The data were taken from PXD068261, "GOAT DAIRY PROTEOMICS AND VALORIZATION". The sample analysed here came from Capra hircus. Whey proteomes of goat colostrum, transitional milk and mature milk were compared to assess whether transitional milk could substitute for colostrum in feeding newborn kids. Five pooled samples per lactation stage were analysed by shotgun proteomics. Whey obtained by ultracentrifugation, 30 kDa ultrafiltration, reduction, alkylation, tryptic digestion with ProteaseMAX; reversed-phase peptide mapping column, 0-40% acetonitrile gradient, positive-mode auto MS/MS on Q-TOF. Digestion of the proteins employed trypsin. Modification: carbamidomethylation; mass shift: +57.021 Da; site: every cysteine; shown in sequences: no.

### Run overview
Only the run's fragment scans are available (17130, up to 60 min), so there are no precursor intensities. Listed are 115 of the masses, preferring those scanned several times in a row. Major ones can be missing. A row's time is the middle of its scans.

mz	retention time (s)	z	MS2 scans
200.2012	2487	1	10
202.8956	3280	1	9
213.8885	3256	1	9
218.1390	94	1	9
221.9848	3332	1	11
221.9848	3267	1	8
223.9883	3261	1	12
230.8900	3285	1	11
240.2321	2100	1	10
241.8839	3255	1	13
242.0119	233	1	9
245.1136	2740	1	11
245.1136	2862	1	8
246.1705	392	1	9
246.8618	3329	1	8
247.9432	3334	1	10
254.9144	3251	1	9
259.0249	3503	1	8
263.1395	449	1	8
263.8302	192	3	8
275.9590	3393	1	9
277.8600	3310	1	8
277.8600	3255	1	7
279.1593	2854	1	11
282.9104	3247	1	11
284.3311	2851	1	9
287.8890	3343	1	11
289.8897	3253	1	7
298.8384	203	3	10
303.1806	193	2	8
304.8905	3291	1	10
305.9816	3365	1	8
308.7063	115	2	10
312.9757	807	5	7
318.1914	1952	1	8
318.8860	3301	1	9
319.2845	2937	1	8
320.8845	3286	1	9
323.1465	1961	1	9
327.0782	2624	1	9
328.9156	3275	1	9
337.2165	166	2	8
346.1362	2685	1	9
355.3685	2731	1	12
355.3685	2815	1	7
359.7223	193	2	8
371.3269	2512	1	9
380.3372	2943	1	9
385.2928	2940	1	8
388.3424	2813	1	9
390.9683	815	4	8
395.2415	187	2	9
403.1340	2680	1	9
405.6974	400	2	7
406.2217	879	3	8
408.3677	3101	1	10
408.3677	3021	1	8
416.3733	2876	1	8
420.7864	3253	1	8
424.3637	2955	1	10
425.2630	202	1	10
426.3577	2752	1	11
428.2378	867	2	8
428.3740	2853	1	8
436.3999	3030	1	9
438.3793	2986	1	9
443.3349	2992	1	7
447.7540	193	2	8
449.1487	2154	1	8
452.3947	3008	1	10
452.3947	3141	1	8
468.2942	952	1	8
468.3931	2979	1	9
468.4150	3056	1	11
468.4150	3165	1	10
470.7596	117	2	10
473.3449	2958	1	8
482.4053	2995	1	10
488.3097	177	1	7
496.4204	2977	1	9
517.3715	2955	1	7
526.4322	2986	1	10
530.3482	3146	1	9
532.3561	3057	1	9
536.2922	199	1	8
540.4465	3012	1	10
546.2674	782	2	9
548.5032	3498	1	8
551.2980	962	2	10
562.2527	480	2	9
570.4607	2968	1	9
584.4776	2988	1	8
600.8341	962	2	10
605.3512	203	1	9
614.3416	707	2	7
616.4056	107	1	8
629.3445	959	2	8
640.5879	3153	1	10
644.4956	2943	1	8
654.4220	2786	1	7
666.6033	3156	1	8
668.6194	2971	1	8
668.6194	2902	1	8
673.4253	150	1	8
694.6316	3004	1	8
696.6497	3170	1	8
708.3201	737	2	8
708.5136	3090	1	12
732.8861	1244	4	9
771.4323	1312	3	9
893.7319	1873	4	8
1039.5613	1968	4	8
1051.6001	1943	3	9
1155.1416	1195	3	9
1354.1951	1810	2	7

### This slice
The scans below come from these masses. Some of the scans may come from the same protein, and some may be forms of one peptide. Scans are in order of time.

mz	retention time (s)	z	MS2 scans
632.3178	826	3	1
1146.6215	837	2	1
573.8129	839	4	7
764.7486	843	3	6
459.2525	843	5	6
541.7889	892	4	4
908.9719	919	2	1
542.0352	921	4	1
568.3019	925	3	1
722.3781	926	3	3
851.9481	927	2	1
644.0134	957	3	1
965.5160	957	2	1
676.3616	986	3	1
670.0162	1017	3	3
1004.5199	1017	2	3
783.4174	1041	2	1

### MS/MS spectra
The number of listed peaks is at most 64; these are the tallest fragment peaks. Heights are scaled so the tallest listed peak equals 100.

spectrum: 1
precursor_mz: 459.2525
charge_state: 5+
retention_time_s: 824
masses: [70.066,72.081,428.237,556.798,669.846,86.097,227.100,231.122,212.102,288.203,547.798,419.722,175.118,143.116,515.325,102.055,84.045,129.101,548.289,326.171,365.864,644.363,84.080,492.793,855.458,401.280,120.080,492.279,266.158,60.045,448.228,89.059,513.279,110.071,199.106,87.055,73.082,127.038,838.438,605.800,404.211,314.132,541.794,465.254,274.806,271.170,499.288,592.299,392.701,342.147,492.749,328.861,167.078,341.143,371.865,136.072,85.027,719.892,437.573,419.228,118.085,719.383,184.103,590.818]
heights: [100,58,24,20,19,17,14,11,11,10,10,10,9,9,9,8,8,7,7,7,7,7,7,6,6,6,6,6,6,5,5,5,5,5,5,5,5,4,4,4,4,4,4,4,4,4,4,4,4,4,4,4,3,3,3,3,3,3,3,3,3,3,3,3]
Marked peaks:
| m/z | ion |
|---|---|
| 175.12 | y1 +R |
| 288.20 | y2 +L |
| 401.28 | y3 +L |
| 515.33 | y4 +N |
| 644.36 | y5 +E |
| 590.82 | y10++ |
| 266.16 | b2 +KH |
| 855.46 | b7 |
| 428.24 | b7++ |
| 513.28 | b9++ +GL |
| 556.80 | b10++ +S |
| 669.85 | b12++ +PE |
| 719.38 | b13++ +V |
| 271.17 | y2-NH3 |
| 838.44 | b7-NH3 |
| 419.23 | b7-H2O++ |
| 419.72 | b7-NH3++ |
| 448.23 | b8-NH3++ |
| 547.80 | b10-H2O++ |
| 548.29 | b10-NH3++ |
| 199.11 | int(PE-CO) |
| 212.10 | int(PN) |
| 227.10 | int(PE) |
| 314.13 | int(SPE) |
| 326.17 | int(PEV) |
| 341.14 | int(PNE) |
| 60.05 | imm(S) |
| 70.07 | imm(P) |
| 72.08 | imm(V) |
| 84.05 | imm(E-H2O) |
| 84.08 | imm(K-NH3) |
| 86.10 | imm(L/I) |
| 87.06 | imm(N) |
| 102.06 | imm(E) |
| 110.07 | imm(H) |
| 73.08 | imm(V) 13C |
Plausible peptides:
1) KHPINHQGLSPEVPNENLLR (prob. 0.99)

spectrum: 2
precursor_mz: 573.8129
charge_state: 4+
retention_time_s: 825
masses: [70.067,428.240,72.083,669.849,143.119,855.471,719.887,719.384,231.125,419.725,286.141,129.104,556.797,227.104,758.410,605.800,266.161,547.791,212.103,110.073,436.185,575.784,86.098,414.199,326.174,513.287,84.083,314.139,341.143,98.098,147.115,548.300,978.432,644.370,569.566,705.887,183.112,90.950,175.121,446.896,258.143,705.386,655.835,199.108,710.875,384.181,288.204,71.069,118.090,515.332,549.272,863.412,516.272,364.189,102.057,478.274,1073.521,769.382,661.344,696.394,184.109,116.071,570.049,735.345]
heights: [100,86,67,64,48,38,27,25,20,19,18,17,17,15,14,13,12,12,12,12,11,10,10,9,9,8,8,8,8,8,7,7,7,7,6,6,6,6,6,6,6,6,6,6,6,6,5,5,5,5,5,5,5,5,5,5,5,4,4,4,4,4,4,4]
The same neutral mass as scan 1, in a different charge state and at about the same time. Recurring here: that scan's b9++, b10++, b12++, b13++, y1, y2, y4 and y5.
Marked peaks:
| m/z | ion |
|---|---|
| 175.12 | y1 +R |
| 288.20 | y2 +L |
| 515.33 | y4 +NL |
| 644.37 | y5 +E |
| 758.41 | y6 +N |
| 266.16 | b2 +KH |
| 855.47 | b7 |
| 428.24 | b7++ |
| 513.29 | b9++ +GL |
| 556.80 | b10++ +S |
| 669.85 | b12++ +PE |
| 446.90 | b12+++ |
| 719.38 | b13++ +V |
| 419.73 | b7-NH3++ |
| 547.79 | b10-H2O++ |
| 661.34 | b12-NH3++ |
| 710.88 | b13-NH3++ |
| 184.11 | int(PN-CO) |
| 199.11 | int(PE-CO) |
| 212.10 | int(PN) |
| 227.10 | int(PE) |
| 258.14 | int(GLS) |
| 341.14 | int(PNE) |
| 70.07 | imm(P) |
| 72.08 | imm(V) |
| 86.10 | imm(L/I) |
| 110.07 | imm(H) |
| 71.07 | imm(P) 13C |
| 719.89 | b13++ 13C |
Plausible peptides:
1) KHPINHQGLSPEVPNENLLR (prob. 0.99)

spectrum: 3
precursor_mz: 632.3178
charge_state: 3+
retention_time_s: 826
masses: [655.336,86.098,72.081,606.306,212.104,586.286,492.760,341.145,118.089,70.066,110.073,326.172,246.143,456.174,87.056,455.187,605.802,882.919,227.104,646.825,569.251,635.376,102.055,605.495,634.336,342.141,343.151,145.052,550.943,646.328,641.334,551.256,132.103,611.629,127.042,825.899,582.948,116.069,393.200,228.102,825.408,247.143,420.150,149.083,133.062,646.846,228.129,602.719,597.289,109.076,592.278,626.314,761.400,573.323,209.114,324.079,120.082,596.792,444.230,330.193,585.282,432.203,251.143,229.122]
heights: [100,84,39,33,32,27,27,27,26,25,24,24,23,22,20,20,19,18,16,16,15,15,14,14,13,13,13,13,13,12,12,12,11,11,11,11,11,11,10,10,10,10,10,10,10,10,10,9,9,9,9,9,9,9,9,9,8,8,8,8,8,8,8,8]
Marked peaks:
| m/z | ion |
|---|---|
| 132.10 | y1 +L |
| 246.14 | y2 +N |
| 586.29 | y5 +PNE |
| 492.76 | b9++ |
| 605.80 | b11++ +PE |
| 655.34 | b12++ +V |
| 825.41 | b15++ +PNE |
| 229.12 | y2-NH3 |
| 569.25 | y5-NH3 |
| 330.19 | b3-H2O |
| 444.23 | b4-H2O |
| 596.79 | b11-H2O++ |
| 597.29 | b11-NH3++ |
| 646.33 | b12-H2O++ |
| 646.83 | b12-NH3++ |
| 626.31 | precursor-H2O+++ |
| 212.10 | int(PN) |
| 227.10 | int(PE) |
| 326.17 | int(PEV) |
| 341.15 | int(PNE) |
| 455.19 | int(PNEN) |
| 70.07 | imm(P) |
| 72.08 | imm(V) |
| 86.10 | imm(L/I) |
| 87.06 | imm(N) |
| 102.06 | imm(E) |
| 110.07 | imm(H) |
Plausible peptides:
1) HPINHQGLSPEVPNENL (prob. 0.55)
2) something else (prob. 0.45)

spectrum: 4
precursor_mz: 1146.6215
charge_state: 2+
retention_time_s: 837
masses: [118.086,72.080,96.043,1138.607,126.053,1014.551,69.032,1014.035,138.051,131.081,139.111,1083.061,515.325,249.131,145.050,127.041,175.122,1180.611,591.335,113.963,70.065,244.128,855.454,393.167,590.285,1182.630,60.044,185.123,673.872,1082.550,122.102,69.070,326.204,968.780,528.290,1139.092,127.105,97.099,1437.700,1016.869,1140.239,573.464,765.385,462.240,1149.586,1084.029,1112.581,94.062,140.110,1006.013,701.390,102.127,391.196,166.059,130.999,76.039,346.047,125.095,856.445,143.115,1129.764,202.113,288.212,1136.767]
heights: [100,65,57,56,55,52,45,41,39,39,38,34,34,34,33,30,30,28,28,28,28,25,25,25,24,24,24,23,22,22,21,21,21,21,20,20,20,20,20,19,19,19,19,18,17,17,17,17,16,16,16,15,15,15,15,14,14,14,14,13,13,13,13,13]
Marked peaks:
| m/z | ion |
|---|---|
| 175.12 | y1 +R |
| 515.33 | y4 +NLL |
| 1180.61 | y10 |
| 1014.04 | y18++ |
| 1082.55 | y19++ +H |
| 855.45 | b7 |
| 1112.58 | b10 +GLS |
| 249.13 | b2-NH3 |
| 60.04 | imm(S) |
| 70.07 | imm(P) |
| 72.08 | imm(V) |
| 1083.06 | y19++ 13C |
Plausible peptides:
1) KHPINHQGLSPEVPNENLLR (prob. 0.40)
2) something else (prob. 0.60)

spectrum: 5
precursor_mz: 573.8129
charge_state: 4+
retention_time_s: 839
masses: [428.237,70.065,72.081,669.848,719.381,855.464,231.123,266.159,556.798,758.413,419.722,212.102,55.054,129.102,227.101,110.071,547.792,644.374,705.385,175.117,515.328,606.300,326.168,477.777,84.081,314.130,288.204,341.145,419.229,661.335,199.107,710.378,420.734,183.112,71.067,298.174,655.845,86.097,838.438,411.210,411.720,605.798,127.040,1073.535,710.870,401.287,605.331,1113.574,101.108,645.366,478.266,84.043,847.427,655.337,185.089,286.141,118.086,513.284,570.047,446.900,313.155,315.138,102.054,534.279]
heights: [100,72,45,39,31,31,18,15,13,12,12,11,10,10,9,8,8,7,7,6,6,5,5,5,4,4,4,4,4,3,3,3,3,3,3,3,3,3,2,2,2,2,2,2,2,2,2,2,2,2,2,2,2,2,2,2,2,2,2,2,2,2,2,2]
The same precursor as scan 2 and at about the same time. Shared peaks include scan 2's b12++, b12+++, b13++, y1, y2, y4, y5 and y6.
Marked peaks:
| m/z | ion |
|---|---|
| 175.12 | y1 +R |
| 288.20 | y2 +L |
| 401.29 | y3 +L |
| 515.33 | y4 +N |
| 644.37 | y5 +E |
| 758.41 | y6 +N |
| 477.78 | y8++ +VP |
| 266.16 | b2 +KH |
| 855.46 | b7 |
| 428.24 | b7++ |
| 513.28 | b9++ +GL |
| 556.80 | b10++ +S |
| 605.33 | b11++ +P |
| 669.85 | b12++ +E |
| 446.90 | b12+++ |
| 719.38 | b13++ +V |
| 710.38 | b6-NH3 |
| 838.44 | b7-NH3 |
| 419.23 | b7-H2O++ |
| 419.72 | b7-NH3++ |
| 547.79 | b10-H2O++ |
| 661.34 | b12-NH3++ |
| 710.87 | b13-NH3++ |
| 101.11 | a1 |
| 199.11 | int(PE-CO) |
| 212.10 | int(PN) |
| 227.10 | int(PE) |
| 298.17 | int(LSP) |
| 326.17 | int(PEV) |
| 341.15 | int(PNE) |
| 70.07 | imm(P) |
| 72.08 | imm(V) |
| 84.04 | imm(E-H2O) |
| 84.08 | imm(K-NH3) |
| 86.10 | imm(L/I) |
| 102.05 | imm(E) |
| 110.07 | imm(H) |
| 71.07 | imm(P) 13C |
Plausible peptides:
1) KHPINHQGLSPEVPNENLLR (prob. 0.99)

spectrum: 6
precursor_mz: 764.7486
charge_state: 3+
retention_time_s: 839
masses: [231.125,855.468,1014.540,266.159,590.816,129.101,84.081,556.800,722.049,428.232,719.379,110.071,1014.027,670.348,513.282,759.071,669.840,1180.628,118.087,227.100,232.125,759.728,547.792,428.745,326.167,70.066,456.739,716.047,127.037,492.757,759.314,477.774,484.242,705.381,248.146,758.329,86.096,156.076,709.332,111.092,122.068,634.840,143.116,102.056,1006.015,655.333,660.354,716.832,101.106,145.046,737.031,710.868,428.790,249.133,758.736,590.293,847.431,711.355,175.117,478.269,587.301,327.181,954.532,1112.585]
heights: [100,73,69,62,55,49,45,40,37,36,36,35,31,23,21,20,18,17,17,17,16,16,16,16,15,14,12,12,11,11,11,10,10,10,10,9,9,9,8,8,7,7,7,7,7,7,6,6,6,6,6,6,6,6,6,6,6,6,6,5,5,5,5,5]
The same neutral mass as scan 2, at another charge and at about the same time. Shared peaks include that scan's b2, b7, b7++, b9++, b10++, b12++, b13++ and y1.
Marked peaks:
| m/z | ion |
|---|---|
| 175.12 | y1 +R |
| 954.53 | y8 |
| 477.77 | y8++ |
| 1180.63 | y10 +PE |
| 590.82 | y10++ |
| 1014.03 | y18++ |
| 266.16 | b2 +KH |
| 855.47 | b7 |
| 428.23 | b7++ |
| 456.74 | b8++ +G |
| 513.28 | b9++ +L |
| 1112.59 | b10 +S |
| 556.80 | b10++ |
| 669.84 | b12++ +PE |
| 719.38 | b13++ +V |
| 248.15 | b2-H2O |
| 249.13 | b2-NH3 |
| 547.79 | b10-H2O++ |
| 710.87 | b13-NH3++ |
| 101.11 | a1 |
| 758.74 | precursor-H2O+++ |
| 759.07 | precursor-NH3+++ |
| 227.10 | int(PE) |
| 326.17 | int(PEV) |
| 70.07 | imm(P) |
| 84.08 | imm(K-NH3) |
| 86.10 | imm(L/I) |
| 102.06 | imm(E) |
| 110.07 | imm(H) |
Plausible peptides:
1) KHPINHQGLSPEVPNENLLR (prob. 0.90)

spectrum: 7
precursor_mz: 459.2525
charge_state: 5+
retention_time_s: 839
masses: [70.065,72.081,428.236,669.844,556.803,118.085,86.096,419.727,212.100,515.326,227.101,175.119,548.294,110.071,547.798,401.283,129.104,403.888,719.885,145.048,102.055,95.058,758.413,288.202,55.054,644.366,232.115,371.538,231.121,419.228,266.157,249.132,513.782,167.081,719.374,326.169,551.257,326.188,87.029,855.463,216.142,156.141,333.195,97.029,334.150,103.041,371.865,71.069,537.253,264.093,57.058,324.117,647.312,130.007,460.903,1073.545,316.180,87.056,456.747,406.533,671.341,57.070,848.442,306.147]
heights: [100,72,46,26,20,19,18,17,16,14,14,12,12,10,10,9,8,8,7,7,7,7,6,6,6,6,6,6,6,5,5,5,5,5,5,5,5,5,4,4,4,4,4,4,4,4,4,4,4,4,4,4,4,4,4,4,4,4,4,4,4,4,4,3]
The same precursor as scan 1 and at about the same time. Recurring here: scan 1's b10++, b12++, b13++, y1, y2, y3, y4 and y5.
Marked peaks:
| m/z | ion |
|---|---|
| 175.12 | y1 +R |
| 288.20 | y2 +L |
| 401.28 | y3 +L |
| 515.33 | y4 +N |
| 644.37 | y5 +E |
| 758.41 | y6 +N |
| 266.16 | b2 +KH |
| 855.46 | b7 |
| 428.24 | b7++ |
| 456.75 | b8++ +G |
| 556.80 | b10++ +LS |
| 371.54 | b10+++ |
| 403.89 | b11+++ +P |
| 669.84 | b12++ +E |
| 719.37 | b13++ +V |
| 1073.55 | y19-H2O++ |
| 249.13 | b2-NH3 |
| 419.23 | b7-H2O++ |
| 419.73 | b7-NH3++ |
| 547.80 | b10-H2O++ |
| 548.29 | b10-NH3++ |
| 212.10 | int(PN) |
| 227.10 | int(PE) |
| 326.17 | int(PEV) |
| 70.07 | imm(P) |
| 72.08 | imm(V) |
| 86.10 | imm(L/I) |
| 87.06 | imm(N) |
| 102.06 | imm(E) |
| 110.07 | imm(H) |
| 71.07 | imm(P) 13C |
Plausible peptides:
1) KHPINHQGLSPEVPNENLLR (prob. 0.99)

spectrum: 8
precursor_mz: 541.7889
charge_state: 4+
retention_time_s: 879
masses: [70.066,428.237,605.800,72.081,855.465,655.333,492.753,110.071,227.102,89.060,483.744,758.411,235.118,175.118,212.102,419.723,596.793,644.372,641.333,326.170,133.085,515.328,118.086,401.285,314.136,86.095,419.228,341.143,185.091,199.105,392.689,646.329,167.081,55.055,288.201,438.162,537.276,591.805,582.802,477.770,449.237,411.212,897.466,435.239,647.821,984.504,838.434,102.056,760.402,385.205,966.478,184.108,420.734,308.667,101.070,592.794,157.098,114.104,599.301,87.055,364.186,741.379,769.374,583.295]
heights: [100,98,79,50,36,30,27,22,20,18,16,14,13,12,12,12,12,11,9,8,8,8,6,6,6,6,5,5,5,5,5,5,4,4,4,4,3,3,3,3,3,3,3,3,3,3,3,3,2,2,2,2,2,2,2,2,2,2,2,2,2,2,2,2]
Compared with scan 2, this peptide measures about 128.10 Da lighter. Recurring here: that scan's y1, y2, y4, y5 and y6. Moved by the same mass, divided by the ion's charge: scan 2's b7++ to 364.19 (b6++ here), b9++ to 449.24 (b8++ here), b10++ to 492.75 (b9++ here), b12++ to 605.80 (b11++ here), b13++ to 655.33 (b12++ here).
Marked peaks:
| m/z | ion |
|---|---|
| 175.12 | y1 +R |
| 288.20 | y2 +L |
| 401.29 | y3 +L |
| 515.33 | y4 +N |
| 644.37 | y5 +E |
| 758.41 | y6 +N |
| 855.47 | y7 +P |
| 428.24 | y7++ |
| 477.77 | y8++ +V |
| 235.12 | b2 +HP |
| 599.30 | b5 +INH |
| 364.19 | b6++ +Q |
| 897.47 | b8 +GL |
| 449.24 | b8++ |
| 984.50 | b9 +S |
| 492.75 | b9++ |
| 605.80 | b11++ +PE |
| 655.33 | b12++ +V |
| 741.38 | y6-NH3 |
| 838.43 | y7-NH3 |
| 419.23 | y7-H2O++ |
| 419.72 | y7-NH3++ |
| 483.74 | b9-H2O++ |
| 596.79 | b11-H2O++ |
| 646.33 | b12-H2O++ |
| 157.10 | int(SP-CO) |
| 167.08 | int(SP-H2O) |
| 184.11 | int(PN-CO) |
| 185.09 | int(SP) |
| 212.10 | int(PN) |
| 227.10 | int(PE) |
| 314.14 | int(SPE) |
| 326.17 | int(PEV) |
| 341.14 | int(PNE) |
| 70.07 | imm(P) |
| 72.08 | imm(V) |
| 86.10 | imm(L/I) |
| 87.06 | imm(N) |
| 101.07 | imm(Q) |
| 102.06 | imm(E) |
| 110.07 | imm(H) |
Plausible peptides:
1) HPINHQGLSPEVPNENLLR (prob. 0.99)

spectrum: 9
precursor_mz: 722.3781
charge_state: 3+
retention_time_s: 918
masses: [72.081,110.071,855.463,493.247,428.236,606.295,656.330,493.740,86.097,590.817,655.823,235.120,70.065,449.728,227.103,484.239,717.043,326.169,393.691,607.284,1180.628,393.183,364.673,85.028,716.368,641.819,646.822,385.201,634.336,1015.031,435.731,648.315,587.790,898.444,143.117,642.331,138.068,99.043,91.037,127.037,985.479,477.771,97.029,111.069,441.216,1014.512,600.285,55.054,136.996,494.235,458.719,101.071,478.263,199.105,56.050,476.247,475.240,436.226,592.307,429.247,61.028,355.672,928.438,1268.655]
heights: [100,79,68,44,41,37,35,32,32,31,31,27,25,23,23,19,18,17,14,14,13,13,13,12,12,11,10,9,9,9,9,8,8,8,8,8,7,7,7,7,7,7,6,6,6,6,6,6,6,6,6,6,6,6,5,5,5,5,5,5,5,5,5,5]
Relative to scan 8, the neutral mass is about 0.99 Da heavier. Recurring here: scan 8's b2, y7, y7++ and y8++. Shifted by that mass, divided by the ion's charge: scan 8's b5 to 600.29, b6++ to 364.67, b8 to 898.44, b8++ to 449.73, b9 to 985.48.
Marked peaks:
| m/z | ion |
|---|---|
| 855.46 | y7 |
| 428.24 | y7++ |
| 477.77 | y8++ +V |
| 1180.63 | y10 +PE |
| 590.82 | y10++ |
| 634.34 | y11++ +S |
| 1014.51 | y18++ |
| 235.12 | b2 +HP |
| 600.29 | b5 +IN(+0.98)H |
| 364.67 | b6++ +Q |
| 393.18 | b7++ +G |
| 898.44 | b8 +L |
| 449.73 | b8++ |
| 985.48 | b9 +S |
| 493.25 | b9++ |
| 606.30 | b11++ +PE |
| 655.82 | b12++ +V |
| 355.67 | b6-H2O++ |
| 441.22 | b8-NH3++ |
| 484.24 | b9-H2O++ |
| 646.82 | b12-H2O++ |
| 716.37 | precursor-H2O+++ |
| 199.11 | int(PE-CO) |
| 227.10 | int(PE) |
| 326.17 | int(PIN(+0.98)) |
| 436.23 | int(HQGL) |
| 494.24 | int(IN(+0.98)HQ) |
| 70.07 | imm(P) |
| 72.08 | imm(V) |
| 86.10 | imm(L/I) |
| 101.07 | imm(Q) |
| 110.07 | imm(H) |
| 656.33 | b12++ 13C |
Plausible peptides:
1) HPIN(+0.98)HQGLSPEVPNENLLR (prob. 0.90)

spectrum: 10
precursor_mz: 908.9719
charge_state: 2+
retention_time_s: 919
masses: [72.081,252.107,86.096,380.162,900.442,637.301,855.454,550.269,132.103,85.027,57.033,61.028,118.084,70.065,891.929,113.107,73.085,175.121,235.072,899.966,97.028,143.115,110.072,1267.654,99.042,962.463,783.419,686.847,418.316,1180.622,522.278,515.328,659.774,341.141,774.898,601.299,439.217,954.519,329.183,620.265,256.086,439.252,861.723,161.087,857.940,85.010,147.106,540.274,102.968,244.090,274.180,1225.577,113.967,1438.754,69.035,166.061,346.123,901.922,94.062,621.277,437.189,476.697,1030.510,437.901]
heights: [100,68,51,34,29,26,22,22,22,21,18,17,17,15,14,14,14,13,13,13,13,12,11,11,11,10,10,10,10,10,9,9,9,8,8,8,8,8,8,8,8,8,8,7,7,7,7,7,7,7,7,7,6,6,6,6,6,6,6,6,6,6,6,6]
Compared with scan 8, this peptide measures about 347.20 Da lighter. Shared peaks include that scan's y1, y4 and y7. Shifted by that mass: scan 8's b5 to 252.11 (b2 here), b8 to 550.27 (b5 here), b9 to 637.30 (b6 here).
Marked peaks:
| m/z | ion |
|---|---|
| 175.12 | y1 +R |
| 515.33 | y4 +NLL |
| 855.45 | y7 +PNE |
| 954.52 | y8 +V |
| 1180.62 | y10 +PE |
| 1267.65 | y11 +S |
| 783.42 | y14++ +QGL |
| 252.11 | b2 +NH |
| 380.16 | b3 +Q |
| 437.19 | b4 +G |
| 550.27 | b5 +L |
| 637.30 | b6 +S |
| 962.46 | b9 +PEV |
| 774.90 | y14-NH3++ |
| 620.27 | b6-NH3 |
| 522.28 | a5 |
| 899.97 | precursor-H2O++ |
| 900.44 | precursor-NH3++ |
| 244.09 | int(NE) |
| 341.14 | int(PNE) |
| 70.07 | imm(P) |
| 72.08 | imm(V) |
| 86.10 | imm(L/I) |
| 110.07 | imm(H) |
| 73.09 | imm(V) 13C |
Plausible peptides:
1) NHQGLSPEVPNENLLR (prob. 0.99)

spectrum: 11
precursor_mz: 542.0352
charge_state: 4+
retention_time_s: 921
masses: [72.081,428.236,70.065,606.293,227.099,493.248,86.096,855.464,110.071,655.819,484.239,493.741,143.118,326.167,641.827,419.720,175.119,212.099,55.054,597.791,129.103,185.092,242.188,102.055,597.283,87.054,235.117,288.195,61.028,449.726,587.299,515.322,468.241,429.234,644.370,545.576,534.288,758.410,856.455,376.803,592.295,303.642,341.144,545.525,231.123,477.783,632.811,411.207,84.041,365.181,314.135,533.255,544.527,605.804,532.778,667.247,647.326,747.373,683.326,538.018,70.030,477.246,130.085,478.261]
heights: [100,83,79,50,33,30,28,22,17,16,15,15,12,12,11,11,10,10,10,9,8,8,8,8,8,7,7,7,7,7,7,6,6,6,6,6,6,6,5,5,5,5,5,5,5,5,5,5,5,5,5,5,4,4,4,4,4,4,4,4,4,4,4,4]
Same neutral mass as scan 9, in a different charge state and at about the same time. The peaks in common include scan 9's b2, b8++, b9++, b11++, b12++, y7 and y7++.
Marked peaks:
| m/z | ion |
|---|---|
| 175.12 | y1 +R |
| 515.32 | y4 +NLL |
| 644.37 | y5 +E |
| 758.41 | y6 +N |
| 855.46 | y7 +P |
| 428.24 | y7++ |
| 235.12 | b2 +HP |
| 449.73 | b8++ |
| 493.25 | b9++ +S |
| 606.29 | b11++ +PE |
| 655.82 | b12++ +V |
| 419.72 | y7-NH3++ |
| 484.24 | b9-H2O++ |
| 532.78 | b10-H2O++ |
| 533.26 | b10-NH3++ |
| 597.28 | b11-H2O++ |
| 597.79 | b11-NH3++ |
| 647.33 | b12-NH3++ |
| 185.09 | int(SP) |
| 227.10 | int(PE) |
| 314.14 | int(SPE) |
| 326.17 | int(PIN(+0.98)) |
| 341.14 | int(PNE) |
| 70.07 | imm(P) |
| 72.08 | imm(V) |
| 86.10 | imm(L/I) |
| 87.05 | imm(N) |
| 102.06 | imm(E) |
| 110.07 | imm(H) |
Plausible peptides:
1) HPIN(+0.98)HQGLSPEVPNENLLR (prob. 0.70)
2) HPINHQ(+0.98)GLSPEVPNENLLR (prob. 0.25)
The fragments leave the site open.

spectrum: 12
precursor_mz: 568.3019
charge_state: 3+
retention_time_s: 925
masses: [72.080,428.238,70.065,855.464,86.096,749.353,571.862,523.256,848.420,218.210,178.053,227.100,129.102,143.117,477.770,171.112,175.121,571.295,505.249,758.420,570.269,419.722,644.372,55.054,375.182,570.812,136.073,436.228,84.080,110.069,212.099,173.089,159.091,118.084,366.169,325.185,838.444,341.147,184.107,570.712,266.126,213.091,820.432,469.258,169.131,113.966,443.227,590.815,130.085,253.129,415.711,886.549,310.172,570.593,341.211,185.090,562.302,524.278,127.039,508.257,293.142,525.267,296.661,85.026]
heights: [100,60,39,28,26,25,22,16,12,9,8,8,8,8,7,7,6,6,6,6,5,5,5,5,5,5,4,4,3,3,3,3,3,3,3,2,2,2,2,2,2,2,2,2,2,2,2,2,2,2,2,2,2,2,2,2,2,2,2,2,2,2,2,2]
Relative to scan 10, this peptide measures about 114.05 Da lighter. The peaks in common include that scan's y1 and y7. Moved by the same mass: scan 10's b5 to 436.23 (b4 here), b6 to 523.26 (b5 here), b9 to 848.42 (b8 here).
Marked peaks:
| m/z | ion |
|---|---|
| 175.12 | y1 +R |
| 644.37 | y5 |
| 758.42 | y6 +N |
| 855.46 | y7 +P |
| 428.24 | y7++ |
| 477.77 | y8++ +V |
| 590.82 | y10++ +PE |
| 266.13 | b2 +HQ |
| 436.23 | b4 +GL |
| 523.26 | b5 +S |
| 749.35 | b7 +PE |
| 375.18 | b7++ |
| 848.42 | b8 +V |
| 838.44 | y7-NH3 |
| 419.72 | y7-NH3++ |
| 469.26 | y8-NH3++ |
| 505.25 | b5-H2O |
| 253.13 | b5-H2O++ |
| 415.71 | b8-H2O++ |
| 820.43 | a8 |
| 562.30 | precursor-H2O+++ |
| 143.12 | int(GL-CO) |
| 171.11 | int(GL) |
| 185.09 | int(SP) |
| 227.10 | int(PE) |
| 341.15 | int(PNE) |
| 70.07 | imm(P) |
| 72.08 | imm(V) |
| 86.10 | imm(L/I) |
| 110.07 | imm(H) |
Plausible peptides:
1) HQGLSPEVPNENLLR (prob. 0.99)

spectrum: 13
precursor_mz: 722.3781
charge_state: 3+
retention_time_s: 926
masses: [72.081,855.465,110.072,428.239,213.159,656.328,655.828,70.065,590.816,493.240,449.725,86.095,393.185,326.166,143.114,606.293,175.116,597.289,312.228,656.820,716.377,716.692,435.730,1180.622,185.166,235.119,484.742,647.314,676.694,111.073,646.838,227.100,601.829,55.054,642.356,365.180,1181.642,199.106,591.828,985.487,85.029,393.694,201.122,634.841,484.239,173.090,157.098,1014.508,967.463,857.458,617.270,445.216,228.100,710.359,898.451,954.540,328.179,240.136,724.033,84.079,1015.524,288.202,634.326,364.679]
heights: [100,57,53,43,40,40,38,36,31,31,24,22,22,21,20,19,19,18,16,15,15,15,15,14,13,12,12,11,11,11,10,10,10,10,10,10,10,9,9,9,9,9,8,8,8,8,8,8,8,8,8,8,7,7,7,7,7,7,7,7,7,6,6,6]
Same precursor as scan 9 and at about the same time. Shared peaks include that scan's b9++, b11++, b12++, y7, y7++, y10, y10++ and y11++.
Marked peaks:
| m/z | ion |
|---|---|
| 175.12 | y1 +R |
| 288.20 | y2 +L |
| 855.47 | y7 |
| 428.24 | y7++ |
| 954.54 | y8 +V |
| 1180.62 | y10 +PE |
| 590.82 | y10++ |
| 634.33 | y11++ +S |
| 235.12 | b2 +HP |
| 364.68 | b6++ |
| 393.19 | b7++ +G |
| 898.45 | b8 +L |
| 449.73 | b8++ |
| 985.49 | b9 +S |
| 493.24 | b9++ |
| 606.29 | b11++ +PE |
| 655.83 | b12++ +V |
| 445.22 | b4-H2O |
| 967.46 | b9-H2O |
| 484.24 | b9-H2O++ |
| 484.74 | b9-NH3++ |
| 597.29 | b11-H2O++ |
| 647.31 | b12-NH3++ |
| 716.38 | precursor-H2O+++ |
| 716.69 | precursor-NH3+++ |
| 199.11 | int(PE-CO) |
| 201.12 | int(LS) |
| 227.10 | int(PE) |
| 70.07 | imm(P) |
| 72.08 | imm(V) |
| 86.10 | imm(L/I) |
| 110.07 | imm(H) |
| 656.33 | b12++ 13C |
Plausible peptides:
1) HPIN(+0.98)HQGLSPEVPNENLLR (prob. 0.75)
2) HPINHQ(+0.98)GLSPEVPNENLLR (prob. 0.20)
The fragments leave the site open.

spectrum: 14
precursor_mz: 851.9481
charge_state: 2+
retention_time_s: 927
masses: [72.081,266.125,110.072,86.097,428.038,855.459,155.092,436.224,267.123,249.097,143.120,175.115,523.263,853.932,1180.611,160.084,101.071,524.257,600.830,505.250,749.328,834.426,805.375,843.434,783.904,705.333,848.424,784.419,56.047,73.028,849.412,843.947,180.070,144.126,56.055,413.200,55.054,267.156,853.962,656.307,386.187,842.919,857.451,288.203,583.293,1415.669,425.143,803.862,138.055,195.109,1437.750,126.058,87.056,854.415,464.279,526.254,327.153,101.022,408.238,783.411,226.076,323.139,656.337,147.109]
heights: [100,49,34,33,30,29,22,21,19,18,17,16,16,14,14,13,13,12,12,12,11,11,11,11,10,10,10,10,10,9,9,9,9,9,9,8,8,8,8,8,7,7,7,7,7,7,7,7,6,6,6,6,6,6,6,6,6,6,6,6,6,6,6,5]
Same neutral mass as scan 12, at another charge and at about the same time. The peaks in common include that scan's b2, b4, b5, b8, y1 and y7.
Marked peaks:
| m/z | ion |
|---|---|
| 175.12 | y1 +R |
| 288.20 | y2 +L |
| 855.46 | y7 |
| 1180.61 | y10 +PEV |
| 1437.75 | y13 +GLS |
| 783.41 | y14++ +Q |
| 266.13 | b2 +HQ |
| 323.14 | b3 +G |
| 436.22 | b4 +L |
| 523.26 | b5 +S |
| 848.42 | b8 +PEV |
| 1415.67 | b13 |
| 249.10 | b2-NH3 |
| 505.25 | b5-H2O |
| 842.92 | precursor-H2O++ |
| 843.43 | precursor-NH3++ |
| 413.20 | int(SPEV) |
| 72.08 | imm(V) |
| 86.10 | imm(L/I) |
| 87.06 | imm(N) |
| 101.07 | imm(Q) |
| 110.07 | imm(H) |
Plausible peptides:
1) HQGLSPEVPNENLLR (prob. 0.85)
2) something else (prob. 0.15)

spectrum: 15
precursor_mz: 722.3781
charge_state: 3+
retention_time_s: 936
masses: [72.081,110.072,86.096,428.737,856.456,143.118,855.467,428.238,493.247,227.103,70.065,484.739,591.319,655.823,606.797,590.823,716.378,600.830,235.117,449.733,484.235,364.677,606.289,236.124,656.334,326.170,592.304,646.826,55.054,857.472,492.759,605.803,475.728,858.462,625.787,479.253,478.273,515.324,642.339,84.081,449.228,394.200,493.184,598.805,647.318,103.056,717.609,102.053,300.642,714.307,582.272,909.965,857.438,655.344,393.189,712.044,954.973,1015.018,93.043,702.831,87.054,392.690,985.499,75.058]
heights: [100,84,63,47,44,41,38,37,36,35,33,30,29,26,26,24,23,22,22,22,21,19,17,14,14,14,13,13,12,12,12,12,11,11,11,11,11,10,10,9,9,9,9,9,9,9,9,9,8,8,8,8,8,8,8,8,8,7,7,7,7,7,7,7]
The same precursor as scan 9 and at about the same time. The peaks in common include that scan's b8++, b9, b9++, b11++, b12++, y7, y7++ and y10++.
Marked peaks:
| m/z | ion |
|---|---|
| 515.32 | y4 |
| 855.47 | y7 +PNE |
| 428.24 | y7++ |
| 590.82 | y10++ +PEV |
| 235.12 | b2 +HP |
| 364.68 | b6++ |
| 393.19 | b7++ +G |
| 449.73 | b8++ +L |
| 985.50 | b9 +S |
| 493.25 | b9++ |
| 606.29 | b11++ +PE |
| 655.82 | b12++ +V |
| 582.27 | b5-H2O |
| 484.24 | b9-H2O++ |
| 484.74 | b9-NH3++ |
| 646.83 | b12-H2O++ |
| 647.32 | b12-NH3++ |
| 716.38 | precursor-H2O+++ |
| 227.10 | int(PE) |
| 326.17 | int(PIN(+0.98)) |
| 70.07 | imm(P) |
| 72.08 | imm(V) |
| 86.10 | imm(L/I) |
| 110.07 | imm(H) |
| 591.32 | y10++ 13C |
Plausible peptides:
1) HPIN(+0.98)HQGLSPEVPNENLLR (prob. 0.60)
2) HPINHQ(+0.98)GLSPEVPNENLLR (prob. 0.10)
3) something else (prob. 0.30)
The fragments leave the site open.

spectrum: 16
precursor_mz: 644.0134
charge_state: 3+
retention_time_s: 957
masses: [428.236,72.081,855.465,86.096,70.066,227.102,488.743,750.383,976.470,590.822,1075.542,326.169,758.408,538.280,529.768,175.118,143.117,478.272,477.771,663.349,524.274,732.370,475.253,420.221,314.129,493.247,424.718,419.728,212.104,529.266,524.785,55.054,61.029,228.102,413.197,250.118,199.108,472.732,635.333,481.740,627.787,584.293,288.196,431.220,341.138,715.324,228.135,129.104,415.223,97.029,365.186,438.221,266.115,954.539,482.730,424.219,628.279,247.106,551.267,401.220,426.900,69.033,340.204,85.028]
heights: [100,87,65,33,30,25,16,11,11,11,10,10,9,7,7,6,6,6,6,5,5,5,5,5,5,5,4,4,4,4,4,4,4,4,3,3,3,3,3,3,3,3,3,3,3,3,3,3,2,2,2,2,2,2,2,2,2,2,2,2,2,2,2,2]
Against scan 10, the neutral mass is about 113.09 Da heavier. Recurring here: that scan's y1, y7 and y8. Moved by the same mass: scan 10's b3 to 493.25 (b4 here), b5 to 663.35 (b6 here), b6 to 750.38 (b7 here), b9 to 1075.54 (b10 here).
Marked peaks:
| m/z | ion |
|---|---|
| 175.12 | y1 +R |
| 288.20 | y2 +L |
| 758.41 | y6 |
| 855.47 | y7 +P |
| 428.24 | y7++ |
| 954.54 | y8 +V |
| 477.77 | y8++ |
| 590.82 | y10++ +PE |
| 228.14 | b2 +IN |
| 365.19 | b3 +H |
| 493.25 | b4 +Q |
| 663.35 | b6 +GL |
| 750.38 | b7 +S |
| 424.22 | b8++ +P |
| 976.47 | b9 +E |
| 488.74 | b9++ |
| 1075.54 | b10 +V |
| 538.28 | b10++ |
| 419.73 | y7-NH3++ |
| 732.37 | b7-H2O |
| 415.22 | b8-H2O++ |
| 529.27 | b10-H2O++ |
| 529.77 | b10-NH3++ |
| 199.11 | int(PE-CO) |
| 227.10 | int(PE) |
| 326.17 | int(PEV) |
| 70.07 | imm(P) |
| 72.08 | imm(V) |
| 86.10 | imm(L/I) |
| 478.27 | y8++ 13C |
Plausible peptides:
1) INHQGLSPEVPNENLLR (prob. 0.99)

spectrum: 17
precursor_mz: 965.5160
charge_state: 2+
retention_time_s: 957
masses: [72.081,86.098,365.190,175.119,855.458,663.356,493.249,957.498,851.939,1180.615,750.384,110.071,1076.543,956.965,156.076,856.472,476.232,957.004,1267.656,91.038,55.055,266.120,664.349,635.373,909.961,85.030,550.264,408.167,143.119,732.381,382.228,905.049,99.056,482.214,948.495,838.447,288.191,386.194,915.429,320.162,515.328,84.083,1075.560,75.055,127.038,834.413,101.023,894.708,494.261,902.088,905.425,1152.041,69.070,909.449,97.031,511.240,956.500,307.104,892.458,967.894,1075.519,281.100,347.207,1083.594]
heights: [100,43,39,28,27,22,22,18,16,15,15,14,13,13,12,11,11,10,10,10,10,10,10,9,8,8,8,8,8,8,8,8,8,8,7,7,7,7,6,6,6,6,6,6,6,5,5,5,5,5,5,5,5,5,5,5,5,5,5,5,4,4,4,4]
The same neutral mass as scan 16, at another charge and at about the same time. Recurring here: scan 16's b3, b4, b6, b7, b10, y1 and y7.
Marked peaks:
| m/z | ion |
|---|---|
| 175.12 | y1 +R |
| 515.33 | y4 +NLL |
| 855.46 | y7 +PNE |
| 1083.59 | y9 +EV |
| 1180.62 | y10 +P |
| 1267.66 | y11 +S |
| 851.94 | y15++ |
| 365.19 | b3 +INH |
| 493.25 | b4 +Q |
| 550.26 | b5 +G |
| 663.36 | b6 +L |
| 750.38 | b7 +S |
| 1075.56 | b10 +PEV |
| 838.45 | y7-NH3 |
| 476.23 | b4-NH3 |
| 732.38 | b7-H2O |
| 956.50 | precursor-H2O++ |
| 957.00 | precursor-NH3++ |
| 72.08 | imm(V) |
| 86.10 | imm(L/I) |
| 110.07 | imm(H) |
| 957.50 | precursor-NH3++ 13C |
Plausible peptides:
1) INHQGLSPEVPNENLLR (prob. 0.99)

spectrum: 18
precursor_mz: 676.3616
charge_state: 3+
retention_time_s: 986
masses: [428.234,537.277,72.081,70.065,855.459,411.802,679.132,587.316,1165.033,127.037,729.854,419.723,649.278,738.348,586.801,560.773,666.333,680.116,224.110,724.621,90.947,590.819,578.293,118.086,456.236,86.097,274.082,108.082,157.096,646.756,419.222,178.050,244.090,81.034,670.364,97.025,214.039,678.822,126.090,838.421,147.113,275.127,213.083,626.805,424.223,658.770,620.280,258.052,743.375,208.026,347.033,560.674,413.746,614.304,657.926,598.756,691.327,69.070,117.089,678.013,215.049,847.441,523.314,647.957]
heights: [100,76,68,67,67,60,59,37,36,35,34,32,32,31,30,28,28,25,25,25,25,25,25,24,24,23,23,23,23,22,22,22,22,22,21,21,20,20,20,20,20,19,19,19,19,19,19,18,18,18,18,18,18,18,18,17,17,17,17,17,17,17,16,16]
Marked peaks: no ion series assigned
Plausible peptides: no peptide assigned

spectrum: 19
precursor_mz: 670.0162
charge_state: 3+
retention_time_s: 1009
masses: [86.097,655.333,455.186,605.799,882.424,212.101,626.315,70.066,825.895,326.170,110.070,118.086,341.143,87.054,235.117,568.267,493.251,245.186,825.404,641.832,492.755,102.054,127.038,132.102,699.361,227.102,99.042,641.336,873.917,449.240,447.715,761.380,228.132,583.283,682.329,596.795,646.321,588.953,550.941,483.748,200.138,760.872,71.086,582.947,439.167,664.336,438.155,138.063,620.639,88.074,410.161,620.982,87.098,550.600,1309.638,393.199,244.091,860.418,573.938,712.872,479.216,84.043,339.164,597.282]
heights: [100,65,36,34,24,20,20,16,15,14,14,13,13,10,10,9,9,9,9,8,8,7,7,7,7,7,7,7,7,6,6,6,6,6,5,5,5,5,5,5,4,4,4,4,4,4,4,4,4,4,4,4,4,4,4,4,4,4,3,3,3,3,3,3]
Compared with scan 8, the neutral mass is about 156.10 Da lighter. Recurring here: that scan's b2, b8++, b9++, b11++ and b12++. Moved by the same mass: that scan's y2 to 132.10 (y1 here), y3 to 245.19 (y2 here), y7 to 699.36 (y6 here).
Marked peaks:
| m/z | ion |
|---|---|
| 132.10 | y1 +L |
| 245.19 | y2 +L |
| 699.36 | y6 |
| 235.12 | b2 +HP |
| 449.24 | b8++ |
| 492.76 | b9++ +S |
| 605.80 | b11++ +PE |
| 655.33 | b12++ +V |
| 760.87 | b14++ +PN |
| 825.40 | b15++ +E |
| 882.42 | b16++ +N |
| 682.33 | y6-NH3 |
| 483.75 | b9-H2O++ |
| 596.80 | b11-H2O++ |
| 597.28 | b11-NH3++ |
| 646.32 | b12-H2O++ |
| 873.92 | b16-NH3++ |
| 664.34 | precursor-NH3+++ |
| 200.14 | int(IN-CO) |
| 212.10 | int(PN) |
| 227.10 | int(PE) |
| 228.13 | int(IN) |
| 244.09 | int(NE) |
| 326.17 | int(PEV) |
| 341.14 | int(PNE) |
| 455.19 | int(PNEN) |
| 493.25 | int(INHQ) |
| 568.27 | int(PNENL) |
| 70.07 | imm(P) |
| 84.04 | imm(E-H2O) |
| 86.10 | imm(L/I) |
| 87.05 | imm(N) |
| 102.05 | imm(E) |
| 110.07 | imm(H) |
| 761.38 | b14++ 13C |
Plausible peptides:
1) HPINHQGLSPEVPNENLL (prob. 0.99)

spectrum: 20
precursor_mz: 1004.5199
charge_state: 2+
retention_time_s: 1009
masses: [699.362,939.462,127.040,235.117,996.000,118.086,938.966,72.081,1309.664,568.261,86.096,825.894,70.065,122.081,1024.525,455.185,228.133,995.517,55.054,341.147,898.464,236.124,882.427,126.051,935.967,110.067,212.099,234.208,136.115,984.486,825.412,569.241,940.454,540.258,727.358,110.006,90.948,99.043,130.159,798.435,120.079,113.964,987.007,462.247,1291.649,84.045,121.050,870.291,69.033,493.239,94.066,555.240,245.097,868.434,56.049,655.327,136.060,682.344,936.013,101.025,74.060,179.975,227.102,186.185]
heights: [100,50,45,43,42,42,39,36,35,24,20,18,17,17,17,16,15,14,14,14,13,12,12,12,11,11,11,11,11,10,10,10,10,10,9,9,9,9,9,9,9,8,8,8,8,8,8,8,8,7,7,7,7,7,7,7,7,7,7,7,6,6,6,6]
The same neutral mass as scan 19, at another charge and at about the same time. The peaks in common include that scan's b2, b12++, b15++, b16++ and y6.
Marked peaks:
| m/z | ion |
|---|---|
| 699.36 | y6 |
| 798.44 | y7 +V |
| 1024.53 | y9 +PE |
| 235.12 | b2 +HP |
| 462.25 | b4 +IN |
| 727.36 | b6 +HQ |
| 984.49 | b9 +GLS |
| 1309.66 | b12 +PEV |
| 655.33 | b12++ |
| 825.41 | b15++ +PNE |
| 882.43 | b16++ +N |
| 938.97 | b17++ +L |
| 682.34 | y6-NH3 |
| 1291.65 | b12-H2O |
| 995.52 | precursor-H2O++ |
| 996.00 | precursor-NH3++ |
| 227.10 | int(PE) |
| 228.13 | int(IN) |
| 341.15 | int(PNE) |
| 455.19 | int(PNEN) |
| 70.07 | imm(P) |
| 72.08 | imm(V) |
| 84.05 | imm(E-H2O) |
| 86.10 | imm(L/I) |
| 939.46 | b17++ 13C |
Plausible peptides:
1) HPINHQGLSPEVPNENLL (prob. 0.99)

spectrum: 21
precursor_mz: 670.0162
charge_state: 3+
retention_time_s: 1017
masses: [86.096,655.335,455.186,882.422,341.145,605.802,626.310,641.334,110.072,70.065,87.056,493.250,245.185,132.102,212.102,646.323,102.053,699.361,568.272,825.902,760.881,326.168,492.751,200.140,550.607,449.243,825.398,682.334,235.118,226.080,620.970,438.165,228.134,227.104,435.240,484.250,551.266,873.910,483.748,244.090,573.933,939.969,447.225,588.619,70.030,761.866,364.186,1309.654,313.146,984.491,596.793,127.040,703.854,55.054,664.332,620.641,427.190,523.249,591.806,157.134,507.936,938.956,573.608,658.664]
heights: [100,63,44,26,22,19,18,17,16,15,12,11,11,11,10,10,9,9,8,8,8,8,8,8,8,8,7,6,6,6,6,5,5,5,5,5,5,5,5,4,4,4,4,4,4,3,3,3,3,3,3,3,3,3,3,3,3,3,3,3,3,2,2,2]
Same precursor as scan 19 and at about the same time. Recurring here: that scan's b11++, b12++, b14++, b15++, b16++, y1, y2 and y6.
Marked peaks:
| m/z | ion |
|---|---|
| 132.10 | y1 +L |
| 245.19 | y2 +L |
| 699.36 | y6 |
| 235.12 | b2 +HP |
| 364.19 | b6++ |
| 449.24 | b8++ +GL |
| 984.49 | b9 +S |
| 492.75 | b9++ |
| 605.80 | b11++ +PE |
| 1309.65 | b12 +V |
| 655.34 | b12++ |
| 703.85 | b13++ +P |
| 760.88 | b14++ +N |
| 825.40 | b15++ +E |
| 882.42 | b16++ +N |
| 938.96 | b17++ +L |
| 682.33 | y6-NH3 |
| 483.75 | b9-H2O++ |
| 484.25 | b9-NH3++ |
| 596.79 | b11-H2O++ |
| 646.32 | b12-H2O++ |
| 873.91 | b16-NH3++ |
| 664.33 | precursor-NH3+++ |
| 200.14 | int(IN-CO) |
| 212.10 | int(PN) |
| 226.08 | int(NE-H2O) |
| 227.10 | int(PE) |
| 228.13 | int(IN) |
| 244.09 | int(NE) |
| 326.17 | int(PEV) |
| 341.15 | int(PNE) |
| 455.19 | int(PNEN) |
| 493.25 | int(INHQ) |
| 568.27 | int(PNENL) |
| 70.07 | imm(P) |
| 86.10 | imm(L/I) |
| 87.06 | imm(N) |
| 110.07 | imm(H) |
| 825.90 | b15++ 13C |
Plausible peptides:
1) HPINHQGLSPEVPNENLL (prob. 0.99)

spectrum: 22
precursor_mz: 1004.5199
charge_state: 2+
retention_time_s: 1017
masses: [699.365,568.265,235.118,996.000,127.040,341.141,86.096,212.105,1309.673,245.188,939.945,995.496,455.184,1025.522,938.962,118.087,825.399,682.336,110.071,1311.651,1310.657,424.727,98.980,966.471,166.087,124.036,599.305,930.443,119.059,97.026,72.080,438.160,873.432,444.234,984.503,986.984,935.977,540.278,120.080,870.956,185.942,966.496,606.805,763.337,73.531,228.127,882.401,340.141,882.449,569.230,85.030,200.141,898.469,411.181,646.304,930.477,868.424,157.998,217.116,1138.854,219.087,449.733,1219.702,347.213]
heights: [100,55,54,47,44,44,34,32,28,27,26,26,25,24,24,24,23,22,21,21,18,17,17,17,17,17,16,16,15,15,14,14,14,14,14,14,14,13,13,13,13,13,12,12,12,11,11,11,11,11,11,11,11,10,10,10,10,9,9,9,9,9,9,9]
Same precursor as scan 20 and at about the same time. Recurring here: scan 20's b2, b9, b12, b15++, b17++ and y6.
Marked peaks:
| m/z | ion |
|---|---|
| 245.19 | y2 +LL |
| 699.37 | y6 |
| 935.98 | y17++ |
| 235.12 | b2 +HP |
| 599.31 | b5 +INH |
| 984.50 | b9 |
| 1309.67 | b12 +PEV |
| 825.40 | b15++ +PNE |
| 938.96 | b17++ +NL |
| 682.34 | y6-NH3 |
| 444.23 | b4-H2O |
| 966.50 | b9-H2O |
| 873.43 | b16-H2O++ |
| 930.44 | b17-NH3++ |
| 995.50 | precursor-H2O++ |
| 996.00 | precursor-NH3++ |
| 72.08 | imm(V) |
| 86.10 | imm(L/I) |
| 110.07 | imm(H) |
Plausible peptides:
1) HPINHQGLSPEVPNENLL (prob. 0.90)

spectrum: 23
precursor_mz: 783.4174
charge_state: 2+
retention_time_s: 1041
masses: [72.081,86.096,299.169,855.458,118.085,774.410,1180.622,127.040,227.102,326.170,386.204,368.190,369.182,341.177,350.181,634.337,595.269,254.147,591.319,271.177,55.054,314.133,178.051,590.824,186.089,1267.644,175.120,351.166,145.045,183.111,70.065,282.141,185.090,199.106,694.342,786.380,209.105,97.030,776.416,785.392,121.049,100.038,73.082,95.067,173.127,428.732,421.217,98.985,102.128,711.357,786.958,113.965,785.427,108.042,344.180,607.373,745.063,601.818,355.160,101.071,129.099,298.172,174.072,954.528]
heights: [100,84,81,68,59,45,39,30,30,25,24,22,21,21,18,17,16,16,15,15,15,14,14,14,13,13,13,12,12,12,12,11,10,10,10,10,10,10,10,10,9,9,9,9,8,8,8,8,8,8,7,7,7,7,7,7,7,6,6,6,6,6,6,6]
Against scan 14, the neutral mass is about 137.06 Da lighter. The peaks in common include scan 14's y1, y7 and y10. Moved by the same mass: scan 14's b4 to 299.17 (b3 here), b5 to 386.20 (b4 here), b8 to 711.36 (b7 here).
Marked peaks:
| m/z | ion |
|---|---|
| 175.12 | y1 +R |
| 855.46 | y7 |
| 954.53 | y8 +V |
| 1180.62 | y10 +PE |
| 590.82 | y10++ |
| 1267.64 | y11 +S |
| 634.34 | y11++ |
| 186.09 | b2 +QG |
| 299.17 | b3 +L |
| 386.20 | b4 +S |
| 711.36 | b7 +PEV |
| 282.14 | b3-NH3 |
| 368.19 | b4-H2O |
| 369.18 | b4-NH3 |
| 595.27 | b6-NH3 |
| 694.34 | b7-NH3 |
| 101.07 | a1 |
| 271.18 | a3 |
| 774.41 | precursor-H2O++ |
| 185.09 | int(SP) |
| 199.11 | int(PE-CO) |
| 227.10 | int(PE) |
| 298.17 | int(LSP) |
| 314.13 | int(SPE) |
| 326.17 | int(PEV) |
| 70.07 | imm(P) |
| 72.08 | imm(V) |
| 86.10 | imm(L/I) |
Plausible peptides:
1) QGLSPEVPNENLLR (prob. 0.75)
2) something else (prob. 0.25)

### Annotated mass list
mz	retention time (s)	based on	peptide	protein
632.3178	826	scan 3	HPINHQGLSPEVPNENL (uncertain)	Alpha-S1-casein (A0A858NCZ1), if the peptide is right
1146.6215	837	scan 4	KHPINHQGLSPEVPNENLLR (only a guess)	Alpha-S1-casein (A0A858NCZ1), if the peptide is right
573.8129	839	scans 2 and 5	KHPINHQGLSPEVPNENLLR	Alpha-S1-casein (A0A858NCZ1)
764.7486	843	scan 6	KHPINHQGLSPEVPNENLLR	Alpha-S1-casein (A0A858NCZ1)
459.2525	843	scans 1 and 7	KHPINHQGLSPEVPNENLLR	Alpha-S1-casein (A0A858NCZ1)
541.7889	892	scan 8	HPINHQGLSPEVPNENLLR	Alpha-S1-casein (A0A858NCZ1)
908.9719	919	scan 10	NHQGLSPEVPNENLLR	Alpha-S1-casein (A0A858NCZ1)
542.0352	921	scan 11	HPIN(+0.98)HQGLSPEVPNENLLR (site uncertain)	Alpha-S1-casein (A0A858NCZ1)
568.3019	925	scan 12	HQGLSPEVPNENLLR	Alpha-S1-casein (A0A858NCZ1)
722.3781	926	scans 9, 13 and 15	HPIN(+0.98)HQGLSPEVPNENLLR	Alpha-S1-casein (A0A858NCZ1)
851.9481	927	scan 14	HQGLSPEVPNENLLR	Alpha-S1-casein (A0A858NCZ1)
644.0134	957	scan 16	INHQGLSPEVPNENLLR	Alpha-S1-casein (A0A858NCZ1)
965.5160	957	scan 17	INHQGLSPEVPNENLLR	Alpha-S1-casein (A0A858NCZ1)
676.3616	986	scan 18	unassigned	-
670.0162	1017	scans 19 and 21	HPINHQGLSPEVPNENLL	Alpha-S1-casein (A0A858NCZ1)
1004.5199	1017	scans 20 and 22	HPINHQGLSPEVPNENLL	Alpha-S1-casein (A0A858NCZ1)
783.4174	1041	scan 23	QGLSPEVPNENLLR (uncertain)	Alpha-S1-casein (A0A858NCZ1), if the peptide is right

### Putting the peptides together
- Scans 1, 2, 5, 6, 7, 8, 9, 10, 11, 12, 13, 14, 16, 17, 19, 20, 21 and 22: 6 peptides of Alpha-S1-casein (A0A858NCZ1). These scans cover residues 18-37 of its 214 residues. Scans 3, 4, 15 and 23 may belong here too.